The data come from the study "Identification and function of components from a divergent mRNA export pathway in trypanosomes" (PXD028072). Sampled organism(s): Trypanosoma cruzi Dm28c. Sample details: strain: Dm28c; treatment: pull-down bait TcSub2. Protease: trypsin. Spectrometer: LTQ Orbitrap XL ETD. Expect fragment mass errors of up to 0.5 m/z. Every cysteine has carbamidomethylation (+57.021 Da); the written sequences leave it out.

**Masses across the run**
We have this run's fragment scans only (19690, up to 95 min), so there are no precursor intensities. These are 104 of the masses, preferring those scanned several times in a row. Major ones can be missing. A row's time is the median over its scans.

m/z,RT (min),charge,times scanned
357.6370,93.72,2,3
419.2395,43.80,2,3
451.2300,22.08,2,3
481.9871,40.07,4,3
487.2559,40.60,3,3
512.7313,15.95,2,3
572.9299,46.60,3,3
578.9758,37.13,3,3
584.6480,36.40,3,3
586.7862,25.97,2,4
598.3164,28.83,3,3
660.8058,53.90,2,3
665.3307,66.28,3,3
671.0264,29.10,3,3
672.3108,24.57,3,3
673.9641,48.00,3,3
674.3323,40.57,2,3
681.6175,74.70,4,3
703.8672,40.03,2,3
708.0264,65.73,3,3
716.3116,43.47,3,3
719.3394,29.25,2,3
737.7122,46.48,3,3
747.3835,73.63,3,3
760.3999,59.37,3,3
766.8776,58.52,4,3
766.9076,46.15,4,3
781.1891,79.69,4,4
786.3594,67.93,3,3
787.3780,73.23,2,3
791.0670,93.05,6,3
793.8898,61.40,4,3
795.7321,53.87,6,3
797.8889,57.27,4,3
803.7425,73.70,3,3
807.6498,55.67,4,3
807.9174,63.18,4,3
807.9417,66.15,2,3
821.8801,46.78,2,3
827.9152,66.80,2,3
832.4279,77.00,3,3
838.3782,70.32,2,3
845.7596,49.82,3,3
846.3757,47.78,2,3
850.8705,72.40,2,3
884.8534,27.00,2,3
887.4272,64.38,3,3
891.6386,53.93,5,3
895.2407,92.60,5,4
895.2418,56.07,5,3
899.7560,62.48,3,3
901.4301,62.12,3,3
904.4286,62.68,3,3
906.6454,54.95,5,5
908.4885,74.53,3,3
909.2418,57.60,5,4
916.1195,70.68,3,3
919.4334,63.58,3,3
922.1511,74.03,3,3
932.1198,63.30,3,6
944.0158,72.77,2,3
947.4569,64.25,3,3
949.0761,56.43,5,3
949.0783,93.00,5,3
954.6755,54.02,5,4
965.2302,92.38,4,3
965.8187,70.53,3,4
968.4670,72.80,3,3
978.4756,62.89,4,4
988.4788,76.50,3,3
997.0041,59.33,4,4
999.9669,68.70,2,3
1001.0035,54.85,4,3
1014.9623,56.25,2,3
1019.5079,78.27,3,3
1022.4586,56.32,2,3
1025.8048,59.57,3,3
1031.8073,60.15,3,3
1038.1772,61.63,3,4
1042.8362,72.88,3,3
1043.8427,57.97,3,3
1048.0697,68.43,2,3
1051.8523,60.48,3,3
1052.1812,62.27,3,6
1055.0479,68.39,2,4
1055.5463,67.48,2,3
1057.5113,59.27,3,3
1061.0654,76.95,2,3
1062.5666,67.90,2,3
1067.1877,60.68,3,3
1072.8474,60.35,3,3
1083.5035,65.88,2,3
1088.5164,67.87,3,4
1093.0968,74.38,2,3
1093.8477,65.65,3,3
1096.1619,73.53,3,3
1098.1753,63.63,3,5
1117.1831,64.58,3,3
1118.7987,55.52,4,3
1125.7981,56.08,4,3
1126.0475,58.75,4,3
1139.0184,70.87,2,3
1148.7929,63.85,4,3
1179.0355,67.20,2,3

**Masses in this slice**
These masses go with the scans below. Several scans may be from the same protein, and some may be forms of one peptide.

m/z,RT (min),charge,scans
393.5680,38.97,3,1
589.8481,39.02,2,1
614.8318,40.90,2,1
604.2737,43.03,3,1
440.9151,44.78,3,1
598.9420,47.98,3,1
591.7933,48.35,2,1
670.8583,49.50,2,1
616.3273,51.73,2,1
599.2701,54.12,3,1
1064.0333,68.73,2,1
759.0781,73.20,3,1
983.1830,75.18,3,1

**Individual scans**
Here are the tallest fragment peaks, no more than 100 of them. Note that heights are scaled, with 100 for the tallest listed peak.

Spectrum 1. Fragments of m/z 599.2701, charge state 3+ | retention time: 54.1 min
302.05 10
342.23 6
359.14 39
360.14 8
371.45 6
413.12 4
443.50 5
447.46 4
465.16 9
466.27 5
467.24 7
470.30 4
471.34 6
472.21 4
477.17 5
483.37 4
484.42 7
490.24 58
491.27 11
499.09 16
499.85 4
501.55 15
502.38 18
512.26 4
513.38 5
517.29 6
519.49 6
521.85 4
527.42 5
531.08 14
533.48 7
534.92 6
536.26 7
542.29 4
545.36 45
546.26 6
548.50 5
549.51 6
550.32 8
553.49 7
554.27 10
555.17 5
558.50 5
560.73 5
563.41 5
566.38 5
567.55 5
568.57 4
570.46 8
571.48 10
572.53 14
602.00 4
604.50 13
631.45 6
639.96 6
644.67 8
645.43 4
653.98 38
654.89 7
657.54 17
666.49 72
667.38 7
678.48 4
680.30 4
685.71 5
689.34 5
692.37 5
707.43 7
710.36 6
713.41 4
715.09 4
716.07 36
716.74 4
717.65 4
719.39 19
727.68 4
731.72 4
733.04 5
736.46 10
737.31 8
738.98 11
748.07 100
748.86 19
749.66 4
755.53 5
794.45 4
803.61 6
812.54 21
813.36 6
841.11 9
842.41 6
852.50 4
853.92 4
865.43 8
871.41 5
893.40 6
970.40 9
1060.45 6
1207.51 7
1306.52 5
Best candidate: N(+0.98)GEYELSHEFVMPSR (confidence 98%)
From: Putative Mitochondrial outer membrane protein porin (C4B63_34g297, A0A2V2VBP0)
Ion assignments: 359.14 y3, 490.24 y4, 736.46 y6, 865.43 y7, 501.55 y8^2, 545.36 y9^2, 666.49 y11^2, 748.07 y12^2, 499.09 y12^3, 812.54 y13^2, 841.11 y14^2, 302.05 b3, 465.16 b4, 707.43 b6, 794.45 b7, 1060.45 b9, 531.08 b9^2, 1207.51 b10, 604.50 b10^2, 1306.52 b11, 653.98 b11^2, 657.54 y11-H2O^2, 738.98 y12-H2O^2, 719.39 b12^2 or y6-NH3, 360.14 y3 isotope, 491.27 y4 isotope

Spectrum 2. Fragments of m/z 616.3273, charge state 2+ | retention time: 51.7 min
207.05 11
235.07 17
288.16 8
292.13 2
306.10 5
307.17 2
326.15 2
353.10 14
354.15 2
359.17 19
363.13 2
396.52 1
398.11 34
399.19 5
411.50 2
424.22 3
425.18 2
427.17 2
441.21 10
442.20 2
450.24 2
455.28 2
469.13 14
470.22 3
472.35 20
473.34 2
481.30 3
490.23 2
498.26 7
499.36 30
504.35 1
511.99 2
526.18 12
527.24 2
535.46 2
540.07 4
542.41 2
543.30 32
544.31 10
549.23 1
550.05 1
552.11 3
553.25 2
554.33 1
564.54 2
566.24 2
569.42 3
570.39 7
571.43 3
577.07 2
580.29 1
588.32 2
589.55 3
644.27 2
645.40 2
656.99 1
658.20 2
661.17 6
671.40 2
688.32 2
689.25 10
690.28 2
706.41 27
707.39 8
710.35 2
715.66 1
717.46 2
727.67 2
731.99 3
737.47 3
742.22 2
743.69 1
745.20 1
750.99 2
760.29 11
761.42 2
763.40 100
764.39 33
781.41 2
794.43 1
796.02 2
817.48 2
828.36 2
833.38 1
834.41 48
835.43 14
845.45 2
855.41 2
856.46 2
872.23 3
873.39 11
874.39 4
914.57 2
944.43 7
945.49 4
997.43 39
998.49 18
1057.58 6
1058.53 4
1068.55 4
Best candidate: YAYAGYALAIR (confidence 99%)
From: Putative Mitochondrial outer membrane protein porin (C4B63_34g297, A0A2V2VBP0)
Ion assignments: 288.16 y2, 359.17 y3, 472.35 y4, 543.30 y5, 706.41 y6, 763.40 y7, 834.41 y8, 997.43 y9, 499.36 y9^2, 1068.55 y10, 235.07 b2, 398.11 b3, 469.13 b4, 526.18 b5, 689.25 b6, 760.29 b7, 873.39 b8, 944.43 b9, 1057.58 b10, 455.28 y4-NH3, 817.48 y8-NH3, 207.05 a2, 441.21 a4, 399.19 b3 isotope, 470.22 b4 isotope, 473.34 y4 isotope, 527.24 b5 isotope, 544.31 y5 isotope, 690.28 b6 isotope, 707.39 y6 isotope, 761.42 b7 isotope, 764.39 y7 isotope, 835.43 y8 isotope, 874.39 b8 isotope, 945.49 b9 isotope, 998.49 y9 isotope, 1058.53 b10 isotope

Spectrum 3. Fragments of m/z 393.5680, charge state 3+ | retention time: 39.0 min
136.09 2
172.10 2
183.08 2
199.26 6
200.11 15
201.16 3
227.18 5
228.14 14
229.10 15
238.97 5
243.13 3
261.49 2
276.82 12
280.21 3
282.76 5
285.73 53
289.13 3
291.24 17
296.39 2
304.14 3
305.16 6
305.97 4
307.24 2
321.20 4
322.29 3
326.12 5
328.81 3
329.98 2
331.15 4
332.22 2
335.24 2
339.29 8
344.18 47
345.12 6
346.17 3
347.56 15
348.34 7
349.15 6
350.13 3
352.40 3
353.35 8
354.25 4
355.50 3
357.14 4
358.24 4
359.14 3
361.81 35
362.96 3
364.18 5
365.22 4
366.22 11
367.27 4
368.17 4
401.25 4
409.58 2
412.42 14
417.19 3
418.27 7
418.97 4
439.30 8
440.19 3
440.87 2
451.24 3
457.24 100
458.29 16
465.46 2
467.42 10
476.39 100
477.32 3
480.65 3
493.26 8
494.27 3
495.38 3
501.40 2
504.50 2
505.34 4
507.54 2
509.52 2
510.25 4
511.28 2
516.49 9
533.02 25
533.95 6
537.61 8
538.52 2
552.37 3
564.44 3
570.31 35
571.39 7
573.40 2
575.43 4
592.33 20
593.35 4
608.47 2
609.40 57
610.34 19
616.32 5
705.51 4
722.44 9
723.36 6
Best candidate: NLKPGVLLTHS (confidence 99%)
From: Putative Mitochondrial outer membrane protein porin (C4B63_34g297, A0A2V2VBP0)
Ion assignments: 243.13 y2, 344.18 y3, 457.24 y4, 229.10 y4^2, 570.31 y5, 285.73 y5^2, 412.42 y8^2, 476.39 y9^2, 533.02 y10^2, 228.14 b2, 510.25 b5, 609.40 b6, 722.44 b7, 361.81 b7^2, 537.61 b10^2, 439.30 y4-H2O, 276.82 y5-H2O^2, 467.42 y9-H2O^2, 592.33 b6-NH3, 200.11 a2, 440.19 y4-H2O isotope, 458.29 y4 isotope, 571.39 y5 isotope, 593.35 b6-NH3 isotope, 610.34 b6 isotope, 723.36 b7 isotope

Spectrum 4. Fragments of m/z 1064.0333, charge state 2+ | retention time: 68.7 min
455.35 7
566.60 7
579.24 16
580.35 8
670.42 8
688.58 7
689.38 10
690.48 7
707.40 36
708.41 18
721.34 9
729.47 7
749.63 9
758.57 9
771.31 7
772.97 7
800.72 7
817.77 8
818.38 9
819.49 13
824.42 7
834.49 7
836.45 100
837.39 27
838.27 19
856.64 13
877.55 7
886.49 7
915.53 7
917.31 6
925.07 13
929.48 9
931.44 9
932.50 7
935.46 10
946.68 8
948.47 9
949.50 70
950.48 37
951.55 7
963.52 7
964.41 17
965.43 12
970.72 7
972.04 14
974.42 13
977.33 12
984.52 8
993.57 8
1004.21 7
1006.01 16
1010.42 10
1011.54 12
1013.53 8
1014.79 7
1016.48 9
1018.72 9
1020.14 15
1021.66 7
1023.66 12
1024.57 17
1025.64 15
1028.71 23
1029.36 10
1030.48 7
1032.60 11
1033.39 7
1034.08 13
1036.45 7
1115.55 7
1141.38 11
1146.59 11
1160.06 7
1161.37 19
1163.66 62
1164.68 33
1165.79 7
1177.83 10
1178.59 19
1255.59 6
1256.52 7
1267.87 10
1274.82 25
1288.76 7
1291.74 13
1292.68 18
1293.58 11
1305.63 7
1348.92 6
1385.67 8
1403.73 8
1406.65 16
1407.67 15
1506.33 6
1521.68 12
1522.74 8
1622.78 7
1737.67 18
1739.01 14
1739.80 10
Best candidate: YLIDTDNETLIEQYLQR (confidence 99%)
From: Clathrin heavy chain (TCDM_03193, V5BJW2)
Ion assignments: 579.24 y4, 707.40 y5, 836.45 y6, 949.50 y7, 1163.66 y9, 1292.68 y10, 1406.65 y11, 1521.68 y12, 1622.78 y13, 721.34 b6, 964.41 b8, 1178.59 b10, 1291.74 b11, 689.38 y5-H2O, 819.49 y6-NH3, 1146.59 y9-NH3, 1403.73 b12-NH3, 818.38 b7-NH3 or y6-H2O, 580.35 y4 isotope, 708.41 y5 isotope, 837.39 y6 isotope, 950.48 y7 isotope, 965.43 b8 isotope, 1164.68 y9 isotope, 1293.58 y10 isotope, 1407.67 y11 isotope, 1522.74 y12 isotope

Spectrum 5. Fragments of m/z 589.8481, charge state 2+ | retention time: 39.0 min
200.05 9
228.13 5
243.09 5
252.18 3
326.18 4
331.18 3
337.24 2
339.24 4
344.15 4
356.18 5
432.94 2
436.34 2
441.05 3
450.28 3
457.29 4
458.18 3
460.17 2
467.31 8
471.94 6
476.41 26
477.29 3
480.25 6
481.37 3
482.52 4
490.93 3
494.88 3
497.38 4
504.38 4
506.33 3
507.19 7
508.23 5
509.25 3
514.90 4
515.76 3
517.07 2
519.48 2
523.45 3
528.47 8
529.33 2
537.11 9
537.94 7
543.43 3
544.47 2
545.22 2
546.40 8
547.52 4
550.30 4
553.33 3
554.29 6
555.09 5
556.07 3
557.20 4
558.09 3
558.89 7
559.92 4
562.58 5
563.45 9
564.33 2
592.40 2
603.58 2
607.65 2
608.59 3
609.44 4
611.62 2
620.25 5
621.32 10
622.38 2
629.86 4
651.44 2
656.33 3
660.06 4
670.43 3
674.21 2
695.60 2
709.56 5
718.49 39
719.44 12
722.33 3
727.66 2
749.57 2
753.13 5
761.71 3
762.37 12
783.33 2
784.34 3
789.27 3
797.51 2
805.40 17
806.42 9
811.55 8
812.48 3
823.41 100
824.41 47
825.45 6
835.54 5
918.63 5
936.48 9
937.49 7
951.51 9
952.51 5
Same neutral mass as scan 3, at another charge and at about the same time. The peaks in common include scan 3's b2, b6, b7, y2, y3, y4 and y9^2.
Best candidate: NLKPGVLLTHS (confidence 99%)
From: Putative Mitochondrial outer membrane protein porin (C4B63_34g297, A0A2V2VBP0)
Ion assignments: 243.09 y2, 344.15 y3, 457.29 y4, 823.41 y8, 951.51 y9, 476.41 y9^2, 228.13 b2, 356.18 b3, 609.44 b6, 722.33 b7, 835.54 b8, 936.48 b9, 805.40 y8-H2O, 339.24 b3-NH3, 918.63 b9-H2O, 200.05 a2, 806.42 y8-H2O isotope, 824.41 y8 isotope, 937.49 b9 isotope, 952.51 y9 isotope

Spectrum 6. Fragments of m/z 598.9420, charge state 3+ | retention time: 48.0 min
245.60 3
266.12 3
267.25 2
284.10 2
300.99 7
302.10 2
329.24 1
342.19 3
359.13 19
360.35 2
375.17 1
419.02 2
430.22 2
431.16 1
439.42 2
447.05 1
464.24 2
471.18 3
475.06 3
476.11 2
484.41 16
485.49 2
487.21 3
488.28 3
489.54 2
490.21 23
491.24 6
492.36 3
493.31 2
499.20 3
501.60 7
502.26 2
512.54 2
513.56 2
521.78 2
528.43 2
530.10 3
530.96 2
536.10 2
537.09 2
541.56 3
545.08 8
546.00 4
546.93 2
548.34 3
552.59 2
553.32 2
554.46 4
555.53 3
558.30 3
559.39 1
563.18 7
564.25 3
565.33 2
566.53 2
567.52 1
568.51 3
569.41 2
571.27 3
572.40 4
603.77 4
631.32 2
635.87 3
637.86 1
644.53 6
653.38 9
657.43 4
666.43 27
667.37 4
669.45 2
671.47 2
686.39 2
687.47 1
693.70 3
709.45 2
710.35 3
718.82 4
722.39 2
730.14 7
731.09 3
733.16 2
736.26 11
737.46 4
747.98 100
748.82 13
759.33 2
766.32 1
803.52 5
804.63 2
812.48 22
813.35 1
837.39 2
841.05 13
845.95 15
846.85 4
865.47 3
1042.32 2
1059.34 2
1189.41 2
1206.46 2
Against scan 1, this peptide measures about 0.98 Da lighter. Recurring here: scan 1's y4, y6, y7, y9^2, y11^2, y12^2, y13^2 and y14^2.
Best candidate: NGEYELSHEFVMPSR (confidence 99%)
From: Putative Mitochondrial outer membrane protein porin (C4B63_34g297, A0A2V2VBP0)
Ion assignments: 359.13 y3, 490.21 y4, 736.26 y6, 865.47 y7, 545.08 y9^2, 666.43 y11^2, 747.98 y12^2, 812.48 y13^2, 841.05 y14^2, 300.99 b3, 464.24 b4, 530.10 b9^2, 1206.46 b10, 603.77 b10^2, 653.38 b11^2, 718.82 b12^2, 571.27 y5-H2O, 491.24 y4 isotope, 737.46 y6 isotope

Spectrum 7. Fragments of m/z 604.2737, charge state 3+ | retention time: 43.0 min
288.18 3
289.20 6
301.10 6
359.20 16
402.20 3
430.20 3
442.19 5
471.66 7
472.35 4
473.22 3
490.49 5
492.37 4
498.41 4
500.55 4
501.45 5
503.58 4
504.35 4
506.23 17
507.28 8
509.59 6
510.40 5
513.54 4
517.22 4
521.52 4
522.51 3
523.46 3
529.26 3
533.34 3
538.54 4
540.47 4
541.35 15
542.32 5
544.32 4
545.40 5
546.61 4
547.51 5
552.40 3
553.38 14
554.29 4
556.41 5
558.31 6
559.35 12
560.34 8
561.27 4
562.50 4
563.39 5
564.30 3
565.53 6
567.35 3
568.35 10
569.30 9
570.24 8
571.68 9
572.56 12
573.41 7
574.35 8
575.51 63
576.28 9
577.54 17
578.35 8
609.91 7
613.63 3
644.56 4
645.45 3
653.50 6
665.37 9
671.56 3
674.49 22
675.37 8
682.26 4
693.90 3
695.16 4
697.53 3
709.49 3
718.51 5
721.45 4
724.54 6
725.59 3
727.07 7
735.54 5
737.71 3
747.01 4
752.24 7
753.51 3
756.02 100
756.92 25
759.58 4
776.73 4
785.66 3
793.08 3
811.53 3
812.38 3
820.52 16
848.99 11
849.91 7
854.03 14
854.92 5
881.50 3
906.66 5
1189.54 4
Relative to scan 6, the neutral mass is about 16.00 Da heavier. Recurring here: scan 6's b3 and y3. Shifted by that mass, divided by the ion's charge: that scan's y4 to 506.23, y7 to 881.50, y9^2 to 553.38, y11^2 to 674.49, y12^2 to 756.02.
Best candidate: NGEYELSHEFVM(+15.99)PSR (confidence 99%)
From: Putative Mitochondrial outer membrane protein porin (C4B63_34g297, A0A2V2VBP0)
Ion assignments: 359.20 y3, 506.23 y4, 881.50 y7, 553.38 y9^2, 674.49 y11^2, 756.02 y12^2, 820.52 y13^2, 848.99 y14^2, 301.10 b3, 665.37 y11-H2O^2, 507.28 y4 isotope

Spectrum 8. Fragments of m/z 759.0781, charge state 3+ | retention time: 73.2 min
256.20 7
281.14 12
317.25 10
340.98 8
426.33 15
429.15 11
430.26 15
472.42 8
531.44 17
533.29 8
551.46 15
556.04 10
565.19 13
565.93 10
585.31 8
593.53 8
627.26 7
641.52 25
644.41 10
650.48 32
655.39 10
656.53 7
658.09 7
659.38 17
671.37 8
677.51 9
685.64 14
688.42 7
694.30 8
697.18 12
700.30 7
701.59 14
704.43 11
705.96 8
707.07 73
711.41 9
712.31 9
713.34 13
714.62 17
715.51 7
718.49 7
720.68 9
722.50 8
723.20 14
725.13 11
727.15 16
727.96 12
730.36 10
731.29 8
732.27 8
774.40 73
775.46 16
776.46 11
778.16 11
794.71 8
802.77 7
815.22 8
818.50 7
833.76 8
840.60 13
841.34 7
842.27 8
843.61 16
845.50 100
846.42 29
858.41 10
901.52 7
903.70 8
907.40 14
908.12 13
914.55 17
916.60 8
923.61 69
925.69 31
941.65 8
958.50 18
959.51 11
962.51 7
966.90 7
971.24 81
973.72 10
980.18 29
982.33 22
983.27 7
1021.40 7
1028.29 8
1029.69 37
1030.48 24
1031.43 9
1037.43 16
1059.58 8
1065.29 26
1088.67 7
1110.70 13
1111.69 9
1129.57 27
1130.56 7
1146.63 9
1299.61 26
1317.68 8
Best candidate: IAAGIFDGLGDVSTLADQTIVAK (confidence 99%)
From: Acetyl-coenzyme A synthetase (TCDM_08350, V5ASG2)
Ion assignments: 317.25 y3, 430.26 y4, 531.44 y5, 659.38 y6, 774.40 y7, 845.50 y8, 958.50 y9, 1059.58 y10, 1146.63 y11, 925.69 y18^2, 982.33 y19^2, 256.20 b3, 426.33 b5, 688.42 b7, 858.41 b9, 1129.57 b12, 1317.68 b14, 923.61 b19^2, 980.18 b20^2, 1029.69 b21^2, 1065.29 b22^2, 700.30 y14-H2O^2, 916.60 y18-H2O^2, 1299.61 b14-H2O, 650.48 b14-H2O^2, 707.07 b15-H2O^2, 914.55 b19-H2O^2, 971.24 b20-H2O^2, 775.46 y7 isotope, 846.42 y8 isotope, 959.51 y9 isotope, 1130.56 b12 isotope

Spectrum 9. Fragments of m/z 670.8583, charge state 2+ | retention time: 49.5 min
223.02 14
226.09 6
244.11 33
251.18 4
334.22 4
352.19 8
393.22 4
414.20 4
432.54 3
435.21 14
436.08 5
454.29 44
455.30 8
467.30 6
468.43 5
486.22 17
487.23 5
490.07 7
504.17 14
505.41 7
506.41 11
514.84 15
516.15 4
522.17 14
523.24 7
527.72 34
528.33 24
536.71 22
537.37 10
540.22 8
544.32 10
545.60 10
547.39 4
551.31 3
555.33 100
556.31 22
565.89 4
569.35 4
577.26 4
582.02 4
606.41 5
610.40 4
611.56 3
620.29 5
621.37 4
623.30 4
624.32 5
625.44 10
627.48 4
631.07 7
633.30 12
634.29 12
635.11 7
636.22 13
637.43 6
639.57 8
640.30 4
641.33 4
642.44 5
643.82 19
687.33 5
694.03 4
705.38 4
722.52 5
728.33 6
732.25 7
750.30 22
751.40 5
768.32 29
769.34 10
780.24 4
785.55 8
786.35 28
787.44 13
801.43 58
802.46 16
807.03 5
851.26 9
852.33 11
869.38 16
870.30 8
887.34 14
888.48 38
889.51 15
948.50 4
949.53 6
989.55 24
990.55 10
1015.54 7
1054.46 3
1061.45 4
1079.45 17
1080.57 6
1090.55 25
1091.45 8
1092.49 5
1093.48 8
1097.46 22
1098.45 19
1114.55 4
Best candidate: SYTTSFVTPIPK (confidence 99%)
From: Putative Mitochondrial outer membrane protein porin (C4B63_34g297, A0A2V2VBP0)
Ion assignments: 244.11 y2, 454.29 y4, 555.33 y5, 801.43 y7, 888.48 y8, 989.55 y9, 1090.55 y10, 251.18 b2, 352.19 b3, 540.22 b5, 687.33 b6, 786.35 b7, 887.34 b8, 1097.46 b10, 226.09 y2-H2O, 435.21 b4-H2O, 522.17 b5-H2O, 768.32 b7-H2O, 869.38 b8-H2O, 1079.45 b10-H2O, 223.02 a2, 436.08 b4-H2O isotope, 455.30 y4 isotope, 523.24 b5-H2O isotope, 556.31 y5 isotope, 769.34 b7-H2O isotope, 787.44 b7 isotope, 802.46 y7 isotope, 870.30 b8-H2O isotope, 889.51 y8 isotope, 990.55 y9 isotope, 1080.57 b10-H2O isotope, 1091.45 y10 isotope, 1098.45 b10 isotope

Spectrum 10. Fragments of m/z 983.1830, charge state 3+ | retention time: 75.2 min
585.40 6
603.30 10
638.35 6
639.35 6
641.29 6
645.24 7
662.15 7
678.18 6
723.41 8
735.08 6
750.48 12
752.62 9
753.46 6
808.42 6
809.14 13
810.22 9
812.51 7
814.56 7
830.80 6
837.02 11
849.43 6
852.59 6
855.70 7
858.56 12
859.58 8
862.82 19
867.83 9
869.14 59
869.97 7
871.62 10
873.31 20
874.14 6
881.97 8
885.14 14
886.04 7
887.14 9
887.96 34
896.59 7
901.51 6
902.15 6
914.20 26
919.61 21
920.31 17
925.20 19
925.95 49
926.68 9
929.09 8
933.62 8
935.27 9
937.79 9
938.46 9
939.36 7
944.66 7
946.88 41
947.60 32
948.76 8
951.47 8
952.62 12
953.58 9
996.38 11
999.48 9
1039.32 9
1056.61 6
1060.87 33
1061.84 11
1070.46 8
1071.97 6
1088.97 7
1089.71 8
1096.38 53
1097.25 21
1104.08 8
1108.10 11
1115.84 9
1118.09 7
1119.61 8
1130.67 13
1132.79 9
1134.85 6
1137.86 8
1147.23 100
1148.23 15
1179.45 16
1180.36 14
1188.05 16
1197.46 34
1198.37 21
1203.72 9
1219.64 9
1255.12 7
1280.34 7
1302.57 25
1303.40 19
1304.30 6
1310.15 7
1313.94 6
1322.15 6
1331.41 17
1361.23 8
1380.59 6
Best candidate: (+42.01)-MNGPLTTAEVFQLNSVAGGLRPGTISFK (confidence 90%)
From: Clathrin heavy chain (TCDM_03193, V5BJW2)
Ion assignments: 1132.79 y11, 1203.72 y12, 752.62 y15^2, 809.14 y16^2, 946.88 y18^2, 996.38 y19^2, 1060.87 y20^2, 1096.38 y21^2, 1197.46 y23^2, 887.96 y26^3, 925.95 y27^3, 1056.61 b10, 638.35 b6-H2O, 873.31 y17^2 or b16^2, 1302.57 y13 or y25^2

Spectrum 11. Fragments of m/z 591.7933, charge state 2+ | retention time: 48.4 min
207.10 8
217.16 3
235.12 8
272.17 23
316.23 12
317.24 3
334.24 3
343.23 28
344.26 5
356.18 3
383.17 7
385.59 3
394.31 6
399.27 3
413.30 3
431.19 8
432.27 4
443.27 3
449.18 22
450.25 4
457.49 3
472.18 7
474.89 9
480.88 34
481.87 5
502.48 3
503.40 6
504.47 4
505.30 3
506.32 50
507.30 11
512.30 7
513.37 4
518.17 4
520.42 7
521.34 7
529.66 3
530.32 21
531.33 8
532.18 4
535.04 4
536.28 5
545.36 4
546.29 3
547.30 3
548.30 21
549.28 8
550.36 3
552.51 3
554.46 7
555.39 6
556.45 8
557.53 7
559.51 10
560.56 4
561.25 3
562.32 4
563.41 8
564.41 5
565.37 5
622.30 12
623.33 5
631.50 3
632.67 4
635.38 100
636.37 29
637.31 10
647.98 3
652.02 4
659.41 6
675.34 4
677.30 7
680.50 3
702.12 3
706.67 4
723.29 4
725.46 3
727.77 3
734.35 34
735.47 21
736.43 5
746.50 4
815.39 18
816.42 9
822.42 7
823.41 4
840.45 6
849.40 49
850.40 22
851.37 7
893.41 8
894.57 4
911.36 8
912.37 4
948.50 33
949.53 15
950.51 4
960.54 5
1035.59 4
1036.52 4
Best candidate: FSVDVEYAPR (confidence 99%)
From: Putative Mitochondrial outer membrane protein porin (C4B63_34g297, A0A2V2VBP0)
Ion assignments: 272.17 y2, 343.23 y3, 506.32 y4, 635.38 y5, 734.35 y6, 849.40 y7, 948.50 y8, 474.89 y8^2, 1035.59 y9, 235.12 b2, 334.24 b3, 449.18 b4, 548.30 b5, 677.30 b6, 840.45 b7, 911.36 b8, 217.16 b2-H2O, 316.23 b3-H2O, 431.19 b4-H2O, 530.32 b5-H2O, 659.41 b6-H2O, 822.42 b7-H2O, 893.41 b8-H2O, 207.10 a2, 450.25 b4 isotope, 507.30 y4 isotope, 531.33 b5-H2O isotope, 549.28 b5 isotope, 636.37 y5 isotope, 823.41 b7-H2O isotope, 850.40 y7 isotope, 894.57 b8-H2O isotope, 912.37 b8 isotope, 949.53 y8 isotope

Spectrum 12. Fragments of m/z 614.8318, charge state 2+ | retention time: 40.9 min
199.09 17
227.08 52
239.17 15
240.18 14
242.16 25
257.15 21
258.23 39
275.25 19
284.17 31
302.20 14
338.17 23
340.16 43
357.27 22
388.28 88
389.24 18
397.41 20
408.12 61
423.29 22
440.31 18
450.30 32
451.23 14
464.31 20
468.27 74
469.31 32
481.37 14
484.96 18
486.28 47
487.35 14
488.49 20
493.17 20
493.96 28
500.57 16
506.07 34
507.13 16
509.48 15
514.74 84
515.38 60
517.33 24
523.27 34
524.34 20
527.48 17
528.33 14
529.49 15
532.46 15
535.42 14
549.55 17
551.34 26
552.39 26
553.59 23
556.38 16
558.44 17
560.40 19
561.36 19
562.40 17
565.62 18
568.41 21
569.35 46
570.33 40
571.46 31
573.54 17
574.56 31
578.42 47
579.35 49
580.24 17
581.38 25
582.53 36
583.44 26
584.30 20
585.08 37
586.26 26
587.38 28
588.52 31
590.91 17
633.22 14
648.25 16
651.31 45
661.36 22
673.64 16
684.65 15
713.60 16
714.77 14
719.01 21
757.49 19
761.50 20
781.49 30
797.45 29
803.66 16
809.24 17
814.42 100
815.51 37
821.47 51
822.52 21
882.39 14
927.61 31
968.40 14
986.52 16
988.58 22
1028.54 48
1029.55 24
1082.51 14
Best candidate: SLTLYKDFNK (confidence 99%)
From: Putative Mitochondrial outer membrane protein porin (C4B63_34g297, A0A2V2VBP0)
Ion assignments: 523.27 y4, 651.31 y5, 814.42 y6, 927.61 y7, 464.31 y7^2, 1028.54 y8, 514.74 y8^2, 302.20 b3, 578.42 b5, 821.47 b7, 1082.51 b9, 284.17 b3-H2O, 408.12 y3 or y6^2, 815.51 y6 isotope, 822.52 b7 isotope, 1029.55 y8 isotope

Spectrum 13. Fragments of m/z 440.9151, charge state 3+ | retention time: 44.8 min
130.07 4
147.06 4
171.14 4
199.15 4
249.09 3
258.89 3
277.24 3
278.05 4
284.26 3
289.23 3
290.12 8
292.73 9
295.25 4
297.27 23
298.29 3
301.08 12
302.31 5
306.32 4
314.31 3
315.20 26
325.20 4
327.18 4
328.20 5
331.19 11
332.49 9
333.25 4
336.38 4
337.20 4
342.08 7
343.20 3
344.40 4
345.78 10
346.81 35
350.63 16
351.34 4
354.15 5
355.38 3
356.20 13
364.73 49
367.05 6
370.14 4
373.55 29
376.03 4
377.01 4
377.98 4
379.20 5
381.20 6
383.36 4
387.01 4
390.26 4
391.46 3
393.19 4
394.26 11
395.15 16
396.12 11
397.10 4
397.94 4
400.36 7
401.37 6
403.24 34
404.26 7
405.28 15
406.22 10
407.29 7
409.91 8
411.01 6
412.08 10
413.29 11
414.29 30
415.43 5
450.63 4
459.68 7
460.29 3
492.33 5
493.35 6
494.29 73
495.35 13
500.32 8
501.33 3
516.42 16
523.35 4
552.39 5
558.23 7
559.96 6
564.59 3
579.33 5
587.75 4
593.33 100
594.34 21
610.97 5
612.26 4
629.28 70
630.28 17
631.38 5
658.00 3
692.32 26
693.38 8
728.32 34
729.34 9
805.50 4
Best candidate: NKEWAVVYIAK (confidence 99%)
From: Putative Mitochondrial outer membrane protein porin (C4B63_34g297, A0A2V2VBP0)
Ion assignments: 147.06 y1, 331.19 y3, 494.29 y4, 593.33 y5, 297.27 y5^2, 692.32 y6, 346.81 y6^2, 403.24 y10^3, 558.23 b4, 629.28 b5, 315.20 b5^2, 728.32 b6, 364.73 b6^2, 414.29 b7^2, 354.15 b3-H2O, 405.28 b7-H2O^2, 495.35 y4 isotope, 594.34 y5 isotope, 630.28 b5 isotope, 693.38 y6 isotope, 729.34 b6 isotope

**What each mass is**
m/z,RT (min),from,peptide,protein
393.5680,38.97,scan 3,NLKPGVLLTHS,Putative Mitochondrial outer membrane protein porin (A0A2V2VBP0)
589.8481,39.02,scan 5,NLKPGVLLTHS,Putative Mitochondrial outer membrane protein porin (A0A2V2VBP0)
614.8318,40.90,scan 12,SLTLYKDFNK,Putative Mitochondrial outer membrane protein porin (A0A2V2VBP0)
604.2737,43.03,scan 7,NGEYELSHEFVM(+15.99)PSR,Putative Mitochondrial outer membrane protein porin (A0A2V2VBP0)
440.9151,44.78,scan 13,NKEWAVVYIAK,Putative Mitochondrial outer membrane protein porin (A0A2V2VBP0)
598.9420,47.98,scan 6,NGEYELSHEFVMPSR,Putative Mitochondrial outer membrane protein porin (A0A2V2VBP0)
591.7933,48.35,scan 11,FSVDVEYAPR,Putative Mitochondrial outer membrane protein porin (A0A2V2VBP0)
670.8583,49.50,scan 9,SYTTSFVTPIPK,Putative Mitochondrial outer membrane protein porin (A0A2V2VBP0)
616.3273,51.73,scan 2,YAYAGYALAIR,Putative Mitochondrial outer membrane protein porin (A0A2V2VBP0)
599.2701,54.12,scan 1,N(+0.98)GEYELSHEFVMPSR,Putative Mitochondrial outer membrane protein porin (A0A2V2VBP0)
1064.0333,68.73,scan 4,YLIDTDNETLIEQYLQR,Clathrin heavy chain (V5BJW2)
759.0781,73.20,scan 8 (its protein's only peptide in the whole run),IAAGIFDGLGDVSTLADQTIVAK,Acetyl-coenzyme A synthetase (V5ASG2) (rests on one peptide)
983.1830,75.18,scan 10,(+42.01)-MNGPLTTAEVFQLNSVAGGLRPGTISFK,Clathrin heavy chain (V5BJW2)

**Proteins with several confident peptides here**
- Scans 1, 2, 3, 5, 6, 7, 9, 11, 12 and 13: 7 peptides of Putative Mitochondrial outer membrane protein porin (C4B63_34g297, A0A2V2VBP0). These scans cover residues 10-19, 60-69, 105-119, 167-177, 183-194, 238-248 and 262-272 of its 272 residues.
- Scans 4 and 10: 2 peptides of Clathrin heavy chain (TCDM_03193, V5BJW2). These scans cover residues 1-28 and 805-821 of its 1702 residues.